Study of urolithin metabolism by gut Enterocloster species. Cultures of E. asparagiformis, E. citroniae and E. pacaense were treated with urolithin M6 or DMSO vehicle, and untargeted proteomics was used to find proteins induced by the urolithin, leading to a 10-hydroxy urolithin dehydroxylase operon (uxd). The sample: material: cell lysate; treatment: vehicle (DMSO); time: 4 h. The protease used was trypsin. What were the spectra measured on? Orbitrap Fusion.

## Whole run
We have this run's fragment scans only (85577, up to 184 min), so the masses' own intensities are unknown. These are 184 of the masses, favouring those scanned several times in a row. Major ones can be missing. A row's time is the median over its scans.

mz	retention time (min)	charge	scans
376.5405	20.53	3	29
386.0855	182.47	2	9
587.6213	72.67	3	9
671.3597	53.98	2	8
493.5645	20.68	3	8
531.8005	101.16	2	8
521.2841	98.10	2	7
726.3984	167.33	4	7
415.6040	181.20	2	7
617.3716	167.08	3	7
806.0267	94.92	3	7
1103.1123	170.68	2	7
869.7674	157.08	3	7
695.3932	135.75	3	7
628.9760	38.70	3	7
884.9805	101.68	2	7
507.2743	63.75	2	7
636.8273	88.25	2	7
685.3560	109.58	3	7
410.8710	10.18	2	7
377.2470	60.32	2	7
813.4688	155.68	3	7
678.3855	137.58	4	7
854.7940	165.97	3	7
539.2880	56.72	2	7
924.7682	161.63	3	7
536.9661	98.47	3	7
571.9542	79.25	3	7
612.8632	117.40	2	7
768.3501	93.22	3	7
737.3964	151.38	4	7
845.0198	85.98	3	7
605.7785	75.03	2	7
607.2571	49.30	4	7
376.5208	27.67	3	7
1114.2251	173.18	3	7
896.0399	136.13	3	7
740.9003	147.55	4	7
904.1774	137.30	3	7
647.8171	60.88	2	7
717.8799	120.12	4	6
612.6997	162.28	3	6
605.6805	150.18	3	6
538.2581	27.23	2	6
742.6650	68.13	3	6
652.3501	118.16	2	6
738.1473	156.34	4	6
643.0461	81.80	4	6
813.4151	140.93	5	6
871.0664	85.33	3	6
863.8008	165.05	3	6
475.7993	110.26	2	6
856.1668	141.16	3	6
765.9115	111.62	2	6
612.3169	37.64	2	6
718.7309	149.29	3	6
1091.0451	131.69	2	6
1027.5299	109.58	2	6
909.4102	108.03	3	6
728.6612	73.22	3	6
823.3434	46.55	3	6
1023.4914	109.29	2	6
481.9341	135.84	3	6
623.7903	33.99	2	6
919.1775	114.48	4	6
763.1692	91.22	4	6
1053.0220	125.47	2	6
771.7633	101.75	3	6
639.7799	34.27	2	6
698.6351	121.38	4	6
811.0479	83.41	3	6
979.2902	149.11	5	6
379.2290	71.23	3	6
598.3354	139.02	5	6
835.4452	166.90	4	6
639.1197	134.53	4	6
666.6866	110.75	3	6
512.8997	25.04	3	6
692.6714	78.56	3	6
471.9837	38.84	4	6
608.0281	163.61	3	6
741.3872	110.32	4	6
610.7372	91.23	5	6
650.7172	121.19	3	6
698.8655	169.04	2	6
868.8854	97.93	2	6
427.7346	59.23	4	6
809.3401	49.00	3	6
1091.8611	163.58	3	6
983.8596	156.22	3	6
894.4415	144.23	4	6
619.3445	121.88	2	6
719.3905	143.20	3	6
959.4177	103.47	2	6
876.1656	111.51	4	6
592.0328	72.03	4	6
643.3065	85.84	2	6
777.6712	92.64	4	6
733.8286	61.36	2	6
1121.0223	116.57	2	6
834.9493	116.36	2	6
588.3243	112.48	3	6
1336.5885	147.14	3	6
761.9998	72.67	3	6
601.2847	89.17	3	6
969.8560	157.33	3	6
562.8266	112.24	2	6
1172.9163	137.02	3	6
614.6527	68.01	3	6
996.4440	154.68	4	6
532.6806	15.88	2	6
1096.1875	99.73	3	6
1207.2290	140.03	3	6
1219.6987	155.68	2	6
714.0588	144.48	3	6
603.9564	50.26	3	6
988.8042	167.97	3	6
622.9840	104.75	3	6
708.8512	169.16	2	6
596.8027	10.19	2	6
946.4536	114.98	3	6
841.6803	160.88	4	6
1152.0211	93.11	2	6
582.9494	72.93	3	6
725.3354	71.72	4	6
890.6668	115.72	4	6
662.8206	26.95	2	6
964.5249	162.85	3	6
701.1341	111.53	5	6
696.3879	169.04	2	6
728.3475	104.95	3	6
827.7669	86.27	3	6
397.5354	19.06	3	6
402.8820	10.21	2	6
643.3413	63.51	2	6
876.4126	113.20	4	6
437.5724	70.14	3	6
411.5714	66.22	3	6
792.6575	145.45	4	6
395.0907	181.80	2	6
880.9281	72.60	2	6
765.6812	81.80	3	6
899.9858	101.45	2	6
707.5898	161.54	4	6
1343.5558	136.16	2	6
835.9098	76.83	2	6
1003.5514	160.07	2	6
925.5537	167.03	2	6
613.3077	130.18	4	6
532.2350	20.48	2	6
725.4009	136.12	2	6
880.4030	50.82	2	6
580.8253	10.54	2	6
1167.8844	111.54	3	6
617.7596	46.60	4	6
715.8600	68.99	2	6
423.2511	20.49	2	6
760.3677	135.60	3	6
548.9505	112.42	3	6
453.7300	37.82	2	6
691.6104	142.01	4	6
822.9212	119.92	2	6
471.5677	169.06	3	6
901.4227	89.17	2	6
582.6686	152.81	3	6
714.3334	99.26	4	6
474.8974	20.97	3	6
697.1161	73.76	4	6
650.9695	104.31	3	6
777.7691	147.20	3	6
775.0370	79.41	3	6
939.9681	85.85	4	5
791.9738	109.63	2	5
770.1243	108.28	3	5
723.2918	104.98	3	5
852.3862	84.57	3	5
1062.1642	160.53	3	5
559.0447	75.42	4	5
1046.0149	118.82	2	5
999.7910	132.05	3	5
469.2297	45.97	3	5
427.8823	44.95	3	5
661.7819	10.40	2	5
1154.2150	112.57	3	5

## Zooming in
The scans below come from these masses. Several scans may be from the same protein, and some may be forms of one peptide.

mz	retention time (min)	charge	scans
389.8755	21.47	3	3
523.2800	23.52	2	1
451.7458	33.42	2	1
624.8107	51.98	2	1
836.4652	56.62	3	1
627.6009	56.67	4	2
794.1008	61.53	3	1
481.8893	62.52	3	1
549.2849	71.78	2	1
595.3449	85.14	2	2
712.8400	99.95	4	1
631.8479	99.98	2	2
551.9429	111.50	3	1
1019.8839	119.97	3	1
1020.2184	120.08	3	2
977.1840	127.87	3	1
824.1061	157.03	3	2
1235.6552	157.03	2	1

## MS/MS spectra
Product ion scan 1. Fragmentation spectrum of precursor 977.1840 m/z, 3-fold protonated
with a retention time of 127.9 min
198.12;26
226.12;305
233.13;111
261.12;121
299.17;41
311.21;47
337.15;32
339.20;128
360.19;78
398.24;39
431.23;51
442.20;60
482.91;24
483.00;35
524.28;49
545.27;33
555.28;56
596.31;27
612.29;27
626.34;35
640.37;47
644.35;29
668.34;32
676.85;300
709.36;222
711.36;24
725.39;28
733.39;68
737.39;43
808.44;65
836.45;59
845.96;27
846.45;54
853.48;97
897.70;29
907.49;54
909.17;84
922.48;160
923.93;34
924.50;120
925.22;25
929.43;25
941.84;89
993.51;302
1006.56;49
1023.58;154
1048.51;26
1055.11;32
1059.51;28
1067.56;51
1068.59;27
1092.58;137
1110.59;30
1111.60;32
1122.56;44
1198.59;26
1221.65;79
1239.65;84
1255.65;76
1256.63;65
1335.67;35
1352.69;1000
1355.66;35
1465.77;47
Peptide call: LGQVLENVAVSEPQIPYVANVNASYVR
Reliability: secure, 99%
Alternative assignments: none
Fragment annotation: internal PQ-CO 198.12, internal PQ 226.12, internal PY-CO 233.13, internal PY 261.12, b3 299.17, internal PQI 339.20, internal PYV 360.19, b4 398.24, internal PYVA 431.23, internal SEPQ 442.20, y4 524.28, internal PYVAN 545.27, b6 640.37, y12-NH3²⁺ 668.34, y12²⁺ 676.85, y6 709.36, y13²⁺ 733.39, b7-NH3 737.39, y7 808.44, b8-NH3 836.45, y15²⁺ 845.96, b8 853.48, b9-NH3 907.49, y8 922.48, b9 924.50, y9 993.51, b10-NH3 1006.56, b10 1023.58, y10 1092.58, b12-H2O 1221.65, b12 1239.65, y11 1255.65, y12-NH3 1335.67, y12 1352.69, y13 1465.77

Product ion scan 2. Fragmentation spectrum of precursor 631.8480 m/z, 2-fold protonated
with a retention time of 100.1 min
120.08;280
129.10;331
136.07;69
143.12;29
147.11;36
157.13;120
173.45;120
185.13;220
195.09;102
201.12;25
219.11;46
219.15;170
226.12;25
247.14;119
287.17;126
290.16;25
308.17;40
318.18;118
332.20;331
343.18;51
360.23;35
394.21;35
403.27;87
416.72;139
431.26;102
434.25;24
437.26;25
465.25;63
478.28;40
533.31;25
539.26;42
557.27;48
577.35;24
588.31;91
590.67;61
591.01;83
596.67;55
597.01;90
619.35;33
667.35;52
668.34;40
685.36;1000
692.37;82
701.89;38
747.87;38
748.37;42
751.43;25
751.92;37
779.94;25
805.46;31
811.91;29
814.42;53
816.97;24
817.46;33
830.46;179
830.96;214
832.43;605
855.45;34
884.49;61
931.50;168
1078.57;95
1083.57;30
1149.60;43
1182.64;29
Peptide call: IAFVFPGQGAQK
Reliability: secure, 99%
Alternative assignments: none
Fragment annotation: imm(F) 120.08, y1-H2O 129.10, y1 147.11, a2 157.13, b2 185.13, internal AF 219.11, internal FV-CO 219.15, internal FV 247.14, internal AFV 318.18, b3 332.20, y7²⁺ 343.18, internal FVF 394.21, a4 403.27, y8²⁺ 416.72, b4 431.26, internal AFVF 465.25, internal PGQGAQ 539.26, y6 588.31, y7-NH3 668.34, y7 685.36, y8 832.43, y9 931.50, y10 1078.57, y11 1149.60

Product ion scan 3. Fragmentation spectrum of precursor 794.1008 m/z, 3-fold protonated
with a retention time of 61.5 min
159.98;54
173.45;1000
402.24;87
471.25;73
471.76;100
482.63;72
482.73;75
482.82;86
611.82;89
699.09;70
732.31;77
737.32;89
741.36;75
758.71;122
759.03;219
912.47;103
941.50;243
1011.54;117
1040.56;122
Peptide call: VEAVKGEQAVQTVVPENAKPASK as its M+1 isotope
Reliability: uncertain, 60%
Alternative assignments: none
Fragment annotation: y4 402.24, y9²⁺ 471.25, b12-H2O²⁺ 611.82, b9 912.47, y9 941.50, b10 1011.54, y10 1040.56

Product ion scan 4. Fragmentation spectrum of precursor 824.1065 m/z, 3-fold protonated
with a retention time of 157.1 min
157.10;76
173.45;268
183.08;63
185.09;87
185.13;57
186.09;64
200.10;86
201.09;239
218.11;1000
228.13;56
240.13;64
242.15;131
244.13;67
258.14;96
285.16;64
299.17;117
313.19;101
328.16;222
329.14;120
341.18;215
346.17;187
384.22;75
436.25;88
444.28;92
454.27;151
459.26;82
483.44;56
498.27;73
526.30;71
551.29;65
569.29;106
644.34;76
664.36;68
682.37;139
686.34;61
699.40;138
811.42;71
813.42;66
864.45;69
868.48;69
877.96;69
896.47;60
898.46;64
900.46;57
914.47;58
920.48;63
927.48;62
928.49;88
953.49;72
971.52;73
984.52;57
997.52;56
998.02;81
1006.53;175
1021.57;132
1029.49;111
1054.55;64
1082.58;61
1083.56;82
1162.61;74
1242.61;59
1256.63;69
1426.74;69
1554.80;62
Peptide call: GVTTLNIETLEDVDKVVNALQAQ
Reliability: probable, 90%
Alternative assignments: none
Fragment annotation: b2 157.10, internal AL 185.13, internal NA 186.09, y2-H2O 200.10, y2-NH3 201.09, y2 218.11, internal LN 228.13, b3-H2O 240.13, internal LQ 242.15, internal DK 244.13, b3 258.14, internal VNA 285.16, internal NAL 299.17, internal VVN 313.19, y3-H2O 328.16, y3-NH3 329.14, b4-H2O 341.18, y3 346.17, internal VVNA 384.22, b5-H2O 454.27, y4 459.26, b6-NH3 569.29, y6 644.34, b7-NH3 682.37, b7 699.40, b8-NH3 811.42, y15-NH3²⁺ 813.42, b16²⁺ 864.45, b19-H2O²⁺ 997.52, b19-NH3²⁺ 998.02, b19²⁺ 1006.53, b20-NH3²⁺ 1054.55, b22²⁺ 1162.61

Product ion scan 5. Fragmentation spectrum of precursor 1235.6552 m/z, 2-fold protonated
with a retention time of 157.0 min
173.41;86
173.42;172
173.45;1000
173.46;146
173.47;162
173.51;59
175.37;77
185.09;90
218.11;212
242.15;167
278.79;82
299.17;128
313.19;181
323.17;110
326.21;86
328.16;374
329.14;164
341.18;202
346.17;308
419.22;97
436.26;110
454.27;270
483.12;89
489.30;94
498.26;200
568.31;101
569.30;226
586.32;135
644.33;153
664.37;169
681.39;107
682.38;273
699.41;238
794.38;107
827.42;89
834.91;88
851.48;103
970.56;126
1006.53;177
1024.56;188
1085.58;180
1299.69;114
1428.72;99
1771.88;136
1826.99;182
Same neutral mass as scan 4, in a different charge state and at about the same time. Shared peaks include that scan's b7, b19²⁺, y2, y3 and y6.
Peptide call: GVTTLNIETLEDVDKVVNALQAQ
Reliability: probable, 90%
Alternative assignments: none
Fragment annotation: y2 218.11, internal LQ 242.15, internal NAL 299.17, internal VVN 313.19, y3-H2O 328.16, y3-NH3 329.14, b4-H2O 341.18, y3 346.17, b5-H2O 454.27, b6-H2O 568.31, b6-NH3 569.30, b6 586.32, y6 644.33, b7-H2O 681.39, b7-NH3 682.38, b7 699.41, y9 970.56, b19²⁺ 1006.53, b10-H2O 1024.56, y10 1085.58, y12 1299.69, y13 1428.72, y16 1771.88, b17 1826.99

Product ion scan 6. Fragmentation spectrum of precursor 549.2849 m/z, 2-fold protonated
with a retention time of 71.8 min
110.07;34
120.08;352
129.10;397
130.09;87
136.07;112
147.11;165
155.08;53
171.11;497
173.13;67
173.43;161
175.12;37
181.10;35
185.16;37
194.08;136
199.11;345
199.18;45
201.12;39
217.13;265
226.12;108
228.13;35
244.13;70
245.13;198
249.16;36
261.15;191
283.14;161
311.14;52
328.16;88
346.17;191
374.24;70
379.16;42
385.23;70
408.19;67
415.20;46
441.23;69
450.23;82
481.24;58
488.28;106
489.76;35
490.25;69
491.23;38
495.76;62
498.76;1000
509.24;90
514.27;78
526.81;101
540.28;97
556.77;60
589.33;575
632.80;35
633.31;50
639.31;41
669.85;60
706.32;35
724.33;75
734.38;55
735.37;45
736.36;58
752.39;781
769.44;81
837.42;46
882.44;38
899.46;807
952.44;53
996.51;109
Peptide call: TPFYTNLNK
Reliability: secure, 99%
Alternative assignments: none
Fragment annotation: imm(F) 120.08, y1-H2O 129.10, y1-NH3 130.09, imm(Y) 136.07, y1 147.11, a2 171.11, b2-H2O 181.10, b2 199.11, internal PF-CO 217.13, internal NL 228.13, y2-NH3 244.13, internal PF 245.13, y2 261.15, internal FY-CO 283.14, internal FY 311.14, b3-H2O 328.16, b3 346.17, y3 374.24, internal YTN 379.16, internal PFY 408.19, y7-H2O²⁺ 441.23, y7²⁺ 450.23, a4 481.24, y4 488.28, y8-H2O²⁺ 489.76, b4-H2O 491.23, y8²⁺ 498.76, b4 509.24, p-H2O²⁺ 540.28, y5 589.33, b6-H2O 706.32, b6 724.33, y6-H2O 734.38, y6-NH3 735.37, internal PFYTNL 736.36, y6 752.39, b7 837.42, y7 899.46, y8 996.51

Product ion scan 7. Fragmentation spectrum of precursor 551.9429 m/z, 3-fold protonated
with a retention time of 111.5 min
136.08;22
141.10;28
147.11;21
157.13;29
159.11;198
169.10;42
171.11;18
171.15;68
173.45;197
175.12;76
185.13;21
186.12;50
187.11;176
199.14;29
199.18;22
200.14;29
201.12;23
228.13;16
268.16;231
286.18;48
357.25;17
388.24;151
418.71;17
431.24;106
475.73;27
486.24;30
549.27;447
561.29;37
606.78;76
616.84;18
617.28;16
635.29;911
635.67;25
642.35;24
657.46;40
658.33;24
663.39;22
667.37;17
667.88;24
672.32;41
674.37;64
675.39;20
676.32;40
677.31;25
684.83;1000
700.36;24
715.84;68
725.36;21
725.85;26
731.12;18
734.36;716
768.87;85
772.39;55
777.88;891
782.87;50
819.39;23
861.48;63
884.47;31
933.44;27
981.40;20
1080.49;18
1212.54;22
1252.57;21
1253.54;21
Peptide call: VSVVGDFNFWDGRR
Reliability: secure, 99%
Alternative assignments: none
Fragment annotation: a2 159.11, b2-H2O 169.10, internal VV-CO 171.15, y1 175.12, b2 187.11, internal VV 199.14, b3-H2O 268.16, b3 286.18, y3 388.24, y6²⁺ 418.71, y7²⁺ 475.73, y4-NH3 486.24, y8²⁺ 549.27, y9²⁺ 606.78, y10²⁺ 635.29, y5-NH3 672.32, y11²⁺ 684.83, y12-H2O²⁺ 725.36, y12-NH3²⁺ 725.85, y12²⁺ 734.36, y13-H2O²⁺ 768.87, y13²⁺ 777.88, y6-NH3 819.39, y7-NH3 933.44, y8-NH3 1080.49

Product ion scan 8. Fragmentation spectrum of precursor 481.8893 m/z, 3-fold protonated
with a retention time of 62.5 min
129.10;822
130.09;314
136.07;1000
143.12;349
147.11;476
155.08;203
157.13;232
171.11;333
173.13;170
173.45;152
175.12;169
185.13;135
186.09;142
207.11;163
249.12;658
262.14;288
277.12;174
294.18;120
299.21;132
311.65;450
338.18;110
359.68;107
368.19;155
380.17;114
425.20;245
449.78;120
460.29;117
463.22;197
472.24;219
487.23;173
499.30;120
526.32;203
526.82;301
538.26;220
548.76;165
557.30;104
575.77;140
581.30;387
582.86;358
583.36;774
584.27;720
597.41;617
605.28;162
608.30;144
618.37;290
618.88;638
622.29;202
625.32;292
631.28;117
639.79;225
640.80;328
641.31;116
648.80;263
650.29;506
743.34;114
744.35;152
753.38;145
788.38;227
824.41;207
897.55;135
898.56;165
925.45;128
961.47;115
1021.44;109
Peptide call: FEAGNHYSIYDK
Reliability: secure, 99%
Alternative assignments: none
Fragment annotation: y1-H2O 129.10, y1-NH3 130.09, imm(Y) 136.07, y1 147.11, a2 249.12, y2 262.14, b2 277.12, internal AGNH 380.17, y3 425.20, y7²⁺ 463.22, y9²⁺ 548.76, y10-NH3²⁺ 575.77, y10²⁺ 584.27, y5 625.32, y11-H2O²⁺ 639.79, y11²⁺ 648.80, y6 788.38, y7 925.45

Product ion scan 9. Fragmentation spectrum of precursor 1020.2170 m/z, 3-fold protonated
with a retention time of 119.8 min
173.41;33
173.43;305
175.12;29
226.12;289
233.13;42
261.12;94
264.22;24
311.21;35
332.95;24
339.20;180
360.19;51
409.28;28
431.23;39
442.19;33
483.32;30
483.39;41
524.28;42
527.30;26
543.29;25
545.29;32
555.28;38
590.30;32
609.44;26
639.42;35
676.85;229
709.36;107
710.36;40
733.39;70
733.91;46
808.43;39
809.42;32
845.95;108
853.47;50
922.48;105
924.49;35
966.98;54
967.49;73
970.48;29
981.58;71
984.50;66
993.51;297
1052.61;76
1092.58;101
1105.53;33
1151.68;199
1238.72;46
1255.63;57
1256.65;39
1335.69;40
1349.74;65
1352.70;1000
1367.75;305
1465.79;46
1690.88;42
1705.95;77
Peptide call: KLGQVLENVAVSEPQIPYVANVNASYVR as its M+1 isotope
Reliability: secure, 99%
Alternative assignments: none
Fragment annotation: y1 175.12, internal PQ 226.12, internal PY-CO 233.13, internal PY 261.12, b6-H2O²⁺ 311.21, internal PQI 339.20, internal PYV 360.19, internal PYVA 431.23, internal SEPQ 442.19, y4 524.28, b6 639.42, y12²⁺ 676.85, y6 709.36, y13²⁺ 733.39, y7 808.43, y15²⁺ 845.95, b16²⁺ 853.47, y8 922.48, b9 981.58, y9 993.51, b10 1052.61, y10 1092.58, b11 1151.68, b12 1238.72, b13-H2O 1349.74, y12 1352.70, b13 1367.75, y13 1465.79, y15 1690.88, b16 1705.95

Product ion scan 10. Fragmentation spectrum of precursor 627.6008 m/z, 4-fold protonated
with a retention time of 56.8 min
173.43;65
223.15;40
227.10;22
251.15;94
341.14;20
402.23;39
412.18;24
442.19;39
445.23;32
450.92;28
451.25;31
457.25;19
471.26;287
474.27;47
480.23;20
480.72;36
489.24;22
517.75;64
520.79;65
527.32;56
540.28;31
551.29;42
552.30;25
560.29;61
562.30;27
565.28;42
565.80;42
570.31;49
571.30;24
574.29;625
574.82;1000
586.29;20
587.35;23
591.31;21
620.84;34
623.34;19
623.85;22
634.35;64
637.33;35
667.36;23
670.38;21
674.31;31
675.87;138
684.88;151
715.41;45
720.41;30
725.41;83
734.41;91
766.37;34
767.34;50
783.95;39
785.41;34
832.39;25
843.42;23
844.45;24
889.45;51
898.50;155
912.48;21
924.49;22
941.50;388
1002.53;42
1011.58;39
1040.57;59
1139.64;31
Peptide call: KVEAVKGEQAVQTVVPENAKPASK
Reliability: probable, 90%
Alternative assignments: none
Fragment annotation: internal PEN 341.14, y4 402.23, internal PENA 412.18, y9²⁺ 471.26, b10²⁺ 520.79, b5 527.32, internal PENAK 540.28, y12²⁺ 620.84, p-NH3⁴⁺ 623.34, b12²⁺ 634.35, internal PENAKP 637.33, b13-H2O²⁺ 675.87, b13²⁺ 684.88, y7 715.41, b14-H2O²⁺ 725.41, b14²⁺ 734.41, b15²⁺ 783.95, y8 844.45, y9 941.50, b10 1040.57, b11 1139.64

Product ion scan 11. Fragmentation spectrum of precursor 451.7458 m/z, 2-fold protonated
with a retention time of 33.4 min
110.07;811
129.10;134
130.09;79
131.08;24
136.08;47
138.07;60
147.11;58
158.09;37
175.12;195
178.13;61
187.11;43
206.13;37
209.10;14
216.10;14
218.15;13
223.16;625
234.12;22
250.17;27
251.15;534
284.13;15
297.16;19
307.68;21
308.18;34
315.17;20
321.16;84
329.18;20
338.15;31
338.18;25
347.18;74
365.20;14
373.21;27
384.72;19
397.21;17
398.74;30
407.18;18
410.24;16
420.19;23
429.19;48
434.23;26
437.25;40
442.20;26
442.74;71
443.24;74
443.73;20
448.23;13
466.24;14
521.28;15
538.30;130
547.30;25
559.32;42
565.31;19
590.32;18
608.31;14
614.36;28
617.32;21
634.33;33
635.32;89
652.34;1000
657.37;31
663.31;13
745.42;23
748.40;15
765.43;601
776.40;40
Peptide call: HLNTVYR
Reliability: secure, 99%
Alternative assignments: none
Fragment annotation: imm(H) 110.07, imm(Y) 136.08, y1-NH3 158.09, y1 175.12, internal NT 216.10, a2 223.16, b2 251.15, internal NTV-H2O 297.16, internal NTV 315.17, y2-NH3 321.16, internal LNT 329.18, y2 338.18, b3-H2O 347.18, b3 365.20, y3 437.25, p-H2O²⁺ 442.74, p-H2O²⁺+i 443.24, b4-H2O 448.23, b4 466.24, y4 538.30, b5-H2O 547.30, b5 565.31, y5-H2O 634.33, y5-NH3 635.32, y5 652.34, y6-NH3 748.40, y6 765.43

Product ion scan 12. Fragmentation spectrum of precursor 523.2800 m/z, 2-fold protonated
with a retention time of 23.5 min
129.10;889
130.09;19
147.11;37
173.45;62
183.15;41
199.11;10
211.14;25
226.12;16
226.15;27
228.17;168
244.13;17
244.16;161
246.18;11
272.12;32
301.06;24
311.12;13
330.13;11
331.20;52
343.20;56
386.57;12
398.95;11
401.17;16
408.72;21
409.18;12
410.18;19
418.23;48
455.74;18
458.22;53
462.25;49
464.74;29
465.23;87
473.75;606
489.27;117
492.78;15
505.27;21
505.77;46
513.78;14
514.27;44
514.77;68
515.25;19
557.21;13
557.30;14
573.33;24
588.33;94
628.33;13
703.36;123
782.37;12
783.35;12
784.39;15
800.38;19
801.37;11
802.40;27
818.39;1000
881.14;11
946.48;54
Peptide call: VKDDVASSPK
Reliability: secure, 99%
Alternative assignments: none
Fragment annotation: y1-H2O 129.10, y1-NH3 130.09, y1 147.11, b2-NH3 211.14, y2-H2O 226.15, b2 228.17, internal KD 244.13, y2 244.16, internal SSP 272.12, internal DDV 330.13, y3 331.20, b3 343.20, internal DDVA 401.17, y4 418.23, b4 458.22, y9-H2O²⁺ 464.74, y9-NH3²⁺ 465.23, y9²⁺ 473.75, y5 489.27, p-H2O²⁺ 514.27, p-NH3²⁺ 514.77, b5 557.30, y6 588.33, b6 628.33, y7 703.36, b8-H2O 784.39, y8-H2O 800.38, y8-NH3 801.37, b8 802.40, y8 818.39, y9 946.48

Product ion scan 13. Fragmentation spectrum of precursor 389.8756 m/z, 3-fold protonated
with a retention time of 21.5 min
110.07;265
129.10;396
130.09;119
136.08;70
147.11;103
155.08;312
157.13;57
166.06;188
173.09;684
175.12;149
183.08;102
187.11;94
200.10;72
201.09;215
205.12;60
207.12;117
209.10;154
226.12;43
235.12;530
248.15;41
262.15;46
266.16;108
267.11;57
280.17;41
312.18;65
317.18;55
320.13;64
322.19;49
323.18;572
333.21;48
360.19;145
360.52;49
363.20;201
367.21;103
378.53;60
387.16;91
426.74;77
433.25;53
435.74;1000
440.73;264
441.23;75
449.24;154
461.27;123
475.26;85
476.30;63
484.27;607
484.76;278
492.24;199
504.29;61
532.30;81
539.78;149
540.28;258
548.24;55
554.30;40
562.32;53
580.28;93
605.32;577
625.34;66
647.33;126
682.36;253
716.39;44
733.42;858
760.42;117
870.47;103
Peptide call: AEPHKLETSR
Reliability: secure, 99%
Alternative assignments: none
Fragment annotation: imm(H) 110.07, a2 173.09, y1 175.12, b2-H2O 183.08, b2 201.09, internal PH-CO 207.12, internal PH 235.12, y2 262.15, internal HK 266.16, y8³⁺ 323.18, y3 363.20, y6²⁺ 367.21, y7-H2O²⁺ 426.74, y7²⁺ 435.74, y8-H2O²⁺ 475.26, internal PHKL 476.30, y8²⁺ 484.27, y4 492.24, y9-H2O²⁺ 539.78, y9-NH3²⁺ 540.28, y5 605.32, y6-NH3 716.39, y6 733.42, y7 870.47

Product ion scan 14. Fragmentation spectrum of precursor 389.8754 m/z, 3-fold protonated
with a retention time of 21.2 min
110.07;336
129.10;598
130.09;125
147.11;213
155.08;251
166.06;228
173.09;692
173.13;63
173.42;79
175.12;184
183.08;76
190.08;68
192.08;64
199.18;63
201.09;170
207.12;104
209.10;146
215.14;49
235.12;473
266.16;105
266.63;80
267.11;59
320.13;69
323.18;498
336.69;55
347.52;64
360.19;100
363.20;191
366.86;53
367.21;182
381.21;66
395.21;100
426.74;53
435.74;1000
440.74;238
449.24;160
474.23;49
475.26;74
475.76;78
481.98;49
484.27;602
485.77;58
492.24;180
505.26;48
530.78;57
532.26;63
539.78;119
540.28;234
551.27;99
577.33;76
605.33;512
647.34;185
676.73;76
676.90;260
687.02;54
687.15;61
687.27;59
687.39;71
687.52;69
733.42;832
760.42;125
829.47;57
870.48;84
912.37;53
Same precursor as scan 13 and at about the same time. The peaks in common include that scan's y4, y5, y6, y6²⁺, y7, y7²⁺, y8²⁺ and y8³⁺.
Peptide call: AEPHKLETSR
Reliability: secure, 99%
Alternative assignments: none
Fragment annotation: imm(H) 110.07, a2 173.09, y1 175.12, b2-H2O 183.08, b2 201.09, internal PH-CO 207.12, internal PH 235.12, internal HK 266.16, y8³⁺ 323.18, y3 363.20, y6²⁺ 367.21, y7-H2O²⁺ 426.74, y7²⁺ 435.74, y4-H2O 474.23, y8-H2O²⁺ 475.26, y8-NH3²⁺ 475.76, y8²⁺ 484.27, y4 492.24, y9-H2O²⁺ 539.78, y9-NH3²⁺ 540.28, y5 605.33, y6 733.42, y7 870.48

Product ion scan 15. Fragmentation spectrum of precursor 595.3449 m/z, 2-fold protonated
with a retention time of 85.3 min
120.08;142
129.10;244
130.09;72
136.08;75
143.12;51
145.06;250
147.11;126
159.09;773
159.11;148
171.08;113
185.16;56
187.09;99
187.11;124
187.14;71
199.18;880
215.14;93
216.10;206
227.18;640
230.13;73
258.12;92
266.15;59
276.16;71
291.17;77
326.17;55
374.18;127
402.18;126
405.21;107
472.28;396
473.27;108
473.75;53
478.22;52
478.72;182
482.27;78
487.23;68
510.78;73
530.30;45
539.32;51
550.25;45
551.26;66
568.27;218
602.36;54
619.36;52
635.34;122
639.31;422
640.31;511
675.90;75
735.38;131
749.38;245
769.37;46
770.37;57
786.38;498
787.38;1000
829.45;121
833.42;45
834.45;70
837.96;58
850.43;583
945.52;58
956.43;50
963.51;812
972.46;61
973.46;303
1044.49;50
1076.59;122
Peptide call: ILLTNYPVEK
Reliability: secure, 99%
Alternative assignments: none
Fragment annotation: y1-H2O 129.10, y1-NH3 130.09, imm(Y) 136.08, y1 147.11, a2 199.18, b2 227.18, y2 276.16, internal PVE 326.17, y4 472.28, y8²⁺ 482.27, y5 635.34, y6 749.38, y7 850.43, y8 963.51, y9 1076.59
Probably mixed in: SGAWFAYNGSK (2+), giving b2 145.06, b3 216.10, y3 291.17, b4 402.18, y4 405.21, y5 568.27, y6 639.31, y7 786.38, y8 972.46

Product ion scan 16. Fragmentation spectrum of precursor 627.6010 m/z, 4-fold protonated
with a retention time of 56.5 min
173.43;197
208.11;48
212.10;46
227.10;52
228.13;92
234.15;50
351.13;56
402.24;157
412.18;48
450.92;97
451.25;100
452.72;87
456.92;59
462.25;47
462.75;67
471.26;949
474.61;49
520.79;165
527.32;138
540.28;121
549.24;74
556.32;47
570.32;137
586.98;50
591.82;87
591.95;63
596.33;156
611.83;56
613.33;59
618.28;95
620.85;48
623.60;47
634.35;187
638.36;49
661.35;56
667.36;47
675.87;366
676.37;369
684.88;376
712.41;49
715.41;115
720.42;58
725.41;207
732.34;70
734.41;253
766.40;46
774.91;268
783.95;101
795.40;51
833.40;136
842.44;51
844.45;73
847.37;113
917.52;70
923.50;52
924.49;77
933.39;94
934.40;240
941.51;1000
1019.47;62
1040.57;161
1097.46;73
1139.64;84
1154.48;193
The same precursor as scan 10 and at about the same time. Recurring here: that scan's b14²⁺, b15²⁺, y4, y7, y8, y9, y9²⁺ and y12²⁺.
Peptide call: KVEAVKGEQAVQTVVPENAKPASK
Reliability: probable, 90%
Alternative assignments: none
Fragment annotation: internal PE 227.10, internal VQ 228.13, y2 234.15, y4 402.24, internal PENA 412.18, b13³⁺ 456.92, y9-H2O²⁺ 462.25, y9-NH3²⁺ 462.75, y9²⁺ 471.26, b10²⁺ 520.79, b5 527.32, internal PENAK 540.28, b11²⁺ 570.32, y12²⁺ 620.85, b12²⁺ 634.35, b13-H2O²⁺ 675.87, b13-H2O²⁺+i 676.37, b13²⁺ 684.88, y7 715.41, b14-H2O²⁺ 725.41, b14²⁺ 734.41, b15²⁺ 783.95, y8 844.45, y9-H2O 923.50, y9 941.51, b10 1040.57, b11 1139.64

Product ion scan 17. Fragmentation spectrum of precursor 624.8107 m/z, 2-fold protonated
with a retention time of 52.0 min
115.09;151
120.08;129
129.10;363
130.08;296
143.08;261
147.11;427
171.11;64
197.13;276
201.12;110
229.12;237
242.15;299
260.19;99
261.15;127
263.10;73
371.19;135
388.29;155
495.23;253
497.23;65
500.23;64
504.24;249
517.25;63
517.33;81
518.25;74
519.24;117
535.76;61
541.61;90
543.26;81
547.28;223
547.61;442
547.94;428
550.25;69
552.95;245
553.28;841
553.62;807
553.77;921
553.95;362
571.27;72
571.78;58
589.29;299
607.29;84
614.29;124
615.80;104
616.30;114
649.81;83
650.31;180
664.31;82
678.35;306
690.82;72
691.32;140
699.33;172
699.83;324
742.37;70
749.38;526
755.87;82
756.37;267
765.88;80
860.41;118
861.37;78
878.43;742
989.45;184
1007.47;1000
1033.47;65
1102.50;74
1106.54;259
Peptide call: AAVEEAC[+58.0055]EKLK
Reliability: probable, 90%
Alternative assignments: none
Fragment annotation: a2 115.09, y1-H2O 129.10, y1-NH3 130.08, b2 143.08, y1 147.11, internal AV 171.11, internal VE-CO 201.12, internal VE 229.12, b3 242.15, y2 260.19, b4 371.19, y3 388.29, y8-H2O²⁺ 495.23, b5 500.23, y8²⁺ 504.24, y4 517.33, y9²⁺ 553.77, b6 571.27, y10²⁺ 589.29, p-H2O²⁺ 615.80, p-NH3²⁺ 616.30, y5 678.35, y6 749.38, y7-H2O 860.41, y7 878.43, y8-H2O 989.45, y8 1007.47, b10 1102.50, y9 1106.54

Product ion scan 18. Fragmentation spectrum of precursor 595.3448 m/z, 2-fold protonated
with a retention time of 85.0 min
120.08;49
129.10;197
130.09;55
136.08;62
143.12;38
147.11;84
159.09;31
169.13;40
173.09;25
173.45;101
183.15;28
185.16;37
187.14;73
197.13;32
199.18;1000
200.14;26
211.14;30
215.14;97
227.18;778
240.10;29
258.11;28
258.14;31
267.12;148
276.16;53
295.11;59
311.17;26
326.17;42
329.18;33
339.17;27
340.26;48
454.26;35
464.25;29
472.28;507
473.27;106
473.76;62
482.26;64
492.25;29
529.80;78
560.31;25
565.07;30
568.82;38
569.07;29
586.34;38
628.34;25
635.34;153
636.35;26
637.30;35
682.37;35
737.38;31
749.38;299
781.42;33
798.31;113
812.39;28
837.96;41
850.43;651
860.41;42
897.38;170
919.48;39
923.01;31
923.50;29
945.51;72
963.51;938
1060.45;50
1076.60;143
Same precursor as scan 15 and at about the same time. The peaks in common include scan 15's y2, y4, y5, y6, y7, y8, y8²⁺ and y9.
Peptide call: ILLTNYPVEK
Reliability: secure, 99%
Alternative assignments: none
Fragment annotation: y1-H2O 129.10, y1-NH3 130.09, imm(Y) 136.08, y1 147.11, internal PV-CO 169.13, internal LT-CO 187.14, internal PV 197.13, a2 199.18, internal LT 215.14, b2 227.18, y2-H2O 258.14, y2 276.16, internal LTN-H2O 311.17, internal PVE 326.17, internal LTN 329.18, b3 340.26, y4-H2O 454.26, y4 472.28, y8²⁺ 482.26, internal LTNY 492.25, y9-H2O²⁺ 529.80, p-H2O²⁺ 586.34, y5 635.34, y6 749.38, y7 850.43, y8-H2O 945.51, y8 963.51, y9 1076.60

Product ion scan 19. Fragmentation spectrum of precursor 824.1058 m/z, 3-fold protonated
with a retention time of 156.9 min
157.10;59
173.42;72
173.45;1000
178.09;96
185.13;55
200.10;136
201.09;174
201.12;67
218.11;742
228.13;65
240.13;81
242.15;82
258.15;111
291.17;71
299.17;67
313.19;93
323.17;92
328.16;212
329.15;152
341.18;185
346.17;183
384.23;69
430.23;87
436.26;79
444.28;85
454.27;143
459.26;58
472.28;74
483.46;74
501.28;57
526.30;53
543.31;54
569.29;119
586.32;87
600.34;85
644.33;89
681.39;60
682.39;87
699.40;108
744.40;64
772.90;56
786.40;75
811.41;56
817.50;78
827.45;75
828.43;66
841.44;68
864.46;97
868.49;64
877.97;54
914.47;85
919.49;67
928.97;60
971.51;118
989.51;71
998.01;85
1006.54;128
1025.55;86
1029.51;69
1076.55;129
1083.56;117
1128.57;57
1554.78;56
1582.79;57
Same neutral mass as scan 5, at another charge and at about the same time. Shared peaks include scan 5's b6, b7, b19²⁺, y2, y3 and y6.
Peptide call: GVTTLNIETLEDVDKVVNALQAQ
Reliability: secure, 99%
Alternative assignments: none
Fragment annotation: b2 157.10, internal AL 185.13, y2-H2O 200.10, y2-NH3 201.09, internal VT 201.12, y2 218.11, internal LN 228.13, b3-H2O 240.13, internal LQ 242.15, b3 258.15, internal NAL 299.17, internal VVN 313.19, y3-H2O 328.16, y3-NH3 329.15, b4-H2O 341.18, y3 346.17, internal VVNA 384.23, internal TTLN 430.23, a5 444.28, b5-H2O 454.27, y4 459.26, b5 472.28, b6-NH3 569.29, b6 586.32, y6 644.33, b7-H2O 681.39, b7-NH3 682.39, b7 699.40, b16²⁺ 864.46, b19-NH3²⁺ 998.01, b19²⁺ 1006.54, b10-NH3 1025.55

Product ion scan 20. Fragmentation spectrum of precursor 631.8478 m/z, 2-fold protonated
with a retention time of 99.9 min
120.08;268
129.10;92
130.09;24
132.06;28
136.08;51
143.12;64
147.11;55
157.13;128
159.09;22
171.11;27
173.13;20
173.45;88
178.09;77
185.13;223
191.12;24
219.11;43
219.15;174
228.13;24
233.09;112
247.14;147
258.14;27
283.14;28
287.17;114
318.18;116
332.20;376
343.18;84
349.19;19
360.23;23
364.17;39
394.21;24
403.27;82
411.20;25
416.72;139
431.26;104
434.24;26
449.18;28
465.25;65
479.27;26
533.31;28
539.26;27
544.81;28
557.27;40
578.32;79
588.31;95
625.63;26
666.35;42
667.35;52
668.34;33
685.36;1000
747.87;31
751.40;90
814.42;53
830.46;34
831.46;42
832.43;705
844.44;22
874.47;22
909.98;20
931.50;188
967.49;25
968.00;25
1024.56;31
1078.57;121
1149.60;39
The same precursor as scan 2 and at about the same time. Shared peaks include scan 2's y6, y7, y7²⁺, y8, y8²⁺, y9, y10 and y11.
Peptide call: IAFVFPGQGAQK
Reliability: secure, 99%
Alternative assignments: none
Fragment annotation: imm(F) 120.08, y1-H2O 129.10, y1-NH3 130.09, y1 147.11, a2 157.13, b2 185.13, internal AF-CO 191.12, internal AF 219.11, internal FV-CO 219.15, internal FV 247.14, y2-NH3 258.14, internal PGQ 283.14, internal AFV 318.18, b3 332.20, y7²⁺ 343.18, internal FVF 394.21, a4 403.27, internal PGQGA 411.20, y8²⁺ 416.72, b4 431.26, internal AFVF 465.25, internal PGQGAQ 539.26, y6 588.31, y7-NH3 668.34, y7 685.36, y8 832.43, y9 931.50, y10 1078.57, y11 1149.60

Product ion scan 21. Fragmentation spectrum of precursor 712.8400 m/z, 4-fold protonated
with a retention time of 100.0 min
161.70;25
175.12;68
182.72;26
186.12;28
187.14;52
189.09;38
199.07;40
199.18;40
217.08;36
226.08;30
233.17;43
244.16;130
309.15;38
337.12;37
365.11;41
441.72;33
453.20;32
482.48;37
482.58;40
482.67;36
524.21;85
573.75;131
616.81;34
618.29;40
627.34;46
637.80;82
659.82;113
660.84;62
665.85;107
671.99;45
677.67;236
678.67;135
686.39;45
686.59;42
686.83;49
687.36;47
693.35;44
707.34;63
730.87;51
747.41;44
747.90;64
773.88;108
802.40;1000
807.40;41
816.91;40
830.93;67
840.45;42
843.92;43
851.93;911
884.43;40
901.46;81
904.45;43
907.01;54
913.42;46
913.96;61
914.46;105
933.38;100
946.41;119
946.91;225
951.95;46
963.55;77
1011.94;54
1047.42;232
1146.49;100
Peptide call: DTAKDESGENVVGSEFYNYREIAVR
Reliability: probable, 90%
Alternative assignments: none
Fragment annotation: y1 175.12, a2 189.09, b2-H2O 199.07, b2 217.08, b10²⁺ 524.21, b11²⁺ 573.75, y10²⁺ 665.85, y12²⁺ 773.88, y13²⁺ 802.40, y14²⁺ 851.93, y15²⁺ 901.46, b9 933.38, b10 1047.42, b11 1146.49

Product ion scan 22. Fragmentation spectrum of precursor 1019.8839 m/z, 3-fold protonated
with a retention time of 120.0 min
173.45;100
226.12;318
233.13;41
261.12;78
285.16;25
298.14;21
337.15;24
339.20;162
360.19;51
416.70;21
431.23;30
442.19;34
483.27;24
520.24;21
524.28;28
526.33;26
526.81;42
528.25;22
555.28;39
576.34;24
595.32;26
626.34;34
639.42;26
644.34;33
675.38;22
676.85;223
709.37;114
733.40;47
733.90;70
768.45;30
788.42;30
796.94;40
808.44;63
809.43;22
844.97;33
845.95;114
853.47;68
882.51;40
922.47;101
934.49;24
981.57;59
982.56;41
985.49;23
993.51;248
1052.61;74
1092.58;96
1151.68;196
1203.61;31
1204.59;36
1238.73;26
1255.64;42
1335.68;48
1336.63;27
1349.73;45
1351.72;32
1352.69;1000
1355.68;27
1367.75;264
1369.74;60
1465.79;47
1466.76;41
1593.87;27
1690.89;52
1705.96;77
Relative to scan 1, this peptide measures about 128.10 Da heavier. Shared peaks include that scan's y9, y10, y11, y12, y12²⁺, y13, y13²⁺ and y15²⁺. Moved by the same mass: that scan's b4 to 526.33 (b5 here), b8 to 981.57 (b9 here), b9 to 1052.61 (b10 here), b10 to 1151.68 (b11 here), b12 to 1367.75 (b13 here).
Peptide call: KLGQVLENVAVSEPQIPYVANVNASYVR
Reliability: secure, 99%
Alternative assignments: none
Fragment annotation: internal PQ 226.12, internal PY-CO 233.13, internal PY 261.12, internal GQV 285.16, internal PQI 339.20, internal PYV 360.19, internal PYVA 431.23, internal SEPQ 442.19, y4 524.28, b5 526.33, b10²⁺ 526.81, b11²⁺ 576.34, y5 595.32, b6 639.42, internal PYVANV 644.34, b13-H2O²⁺ 675.38, y12²⁺ 676.85, y6 709.37, y13²⁺ 733.40, y13²⁺+i 733.90, b15-NH3²⁺ 788.42, b15²⁺ 796.94, y7 808.44, b16-NH3²⁺ 844.97, y15²⁺ 845.95, b16²⁺ 853.47, b8 882.51, y8 922.47, b9 981.57, y9 993.51, b10 1052.61, y10 1092.58, b11 1151.68, b12 1238.73, y11 1255.64, y12-NH3 1335.68, b13-H2O 1349.73, y12 1352.69, b13 1367.75, y13 1465.79, y15 1690.89, b16 1705.96

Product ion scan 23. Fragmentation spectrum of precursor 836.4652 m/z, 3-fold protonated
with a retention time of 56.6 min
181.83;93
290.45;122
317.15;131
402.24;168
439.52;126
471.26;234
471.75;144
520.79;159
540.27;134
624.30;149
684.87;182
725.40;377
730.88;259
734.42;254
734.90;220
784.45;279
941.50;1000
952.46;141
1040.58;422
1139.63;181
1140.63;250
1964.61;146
Same neutral mass as scan 10, in a different charge state and at about the same time. The peaks in common include scan 10's b10, b10²⁺, b11, b13²⁺, b14²⁺, y4, y9 and y9²⁺.
Peptide call: KVEAVKGEQAVQTVVPENAKPASK
Reliability: probable, 90%
Alternative assignments: none
Fragment annotation: y4 402.24, y9²⁺ 471.26, b10²⁺ 520.79, internal PENAK 540.27, b13²⁺ 684.87, b14-H2O²⁺ 725.40, b14²⁺ 734.42, y9 941.50, b10 1040.58, b11 1139.63, y22²⁺ 1140.63

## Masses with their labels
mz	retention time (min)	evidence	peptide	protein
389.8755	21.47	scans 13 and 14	AEPHKLETSR	glgB
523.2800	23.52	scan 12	VKDDVASSPK	Dihydroxyacetone kinase subunit DhaK (A0ABV1D9Y4)
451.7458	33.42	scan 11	HLNTVYR	glgB
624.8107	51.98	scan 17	AAVEEAC[+58.0055]EKLK	fabD
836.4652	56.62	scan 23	KVEAVKGEQAVQTVVPENAKPASK	glgB
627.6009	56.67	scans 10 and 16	KVEAVKGEQAVQTVVPENAKPASK	glgB
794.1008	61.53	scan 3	VEAVKGEQAVQTVVPENAKPASK as its M+1 isotope (uncertain)	glgB, if the peptide is right
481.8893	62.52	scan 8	FEAGNHYSIYDK	glgB
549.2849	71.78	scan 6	TPFYTNLNK	Dihydroxyacetone kinase subunit DhaK (A0ABV1D9Y4)
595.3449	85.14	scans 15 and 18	ILLTNYPVEK	Dihydroxyacetone kinase subunit DhaK (A0ABV1D9Y4)
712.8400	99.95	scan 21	DTAKDESGENVVGSEFYNYREIAVR	glgB
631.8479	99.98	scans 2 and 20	IAFVFPGQGAQK	fabD
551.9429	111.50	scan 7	VSVVGDFNFWDGRR	a variant or close relative of glgB
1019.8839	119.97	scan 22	KLGQVLENVAVSEPQIPYVANVNASYVR	fabD
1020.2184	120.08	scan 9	KLGQVLENVAVSEPQIPYVANVNASYVR as its M+1 isotope	fabD
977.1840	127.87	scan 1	LGQVLENVAVSEPQIPYVANVNASYVR	fabD
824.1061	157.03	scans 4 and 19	GVTTLNIETLEDVDKVVNALQAQ	fabD
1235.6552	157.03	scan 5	GVTTLNIETLEDVDKVVNALQAQ	fabD

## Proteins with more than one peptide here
- Scans 1, 2, 4, 5, 9, 17, 19, 20 and 22: 5 peptides of Malonyl CoA-acyl carrier protein transacylase (fabD, C0CVZ3, [Clostridium] asparagiforme). These scans cover residues 4-15, 169-179, 206-233 and 286-308 of its 308 residues.
- Scans 6, 12, 15 and 18: 3 peptides of Dihydroxyacetone kinase subunit DhaK (WMQ36_19670, A0ABV1D9Y4, Enterocloster hominis). These scans cover residues 36-45, 134-143 and 327-335 of its 335 residues.
- Scans 7, 8, 10, 11, 13, 14, 16, 21 and 23: 6 peptides of 1,4-alpha-glucan branching enzyme GlgB (glgB, A0AA41K7Y4, Enterocloster citroniae) or of its close relatives. Scan 3 may belong here too.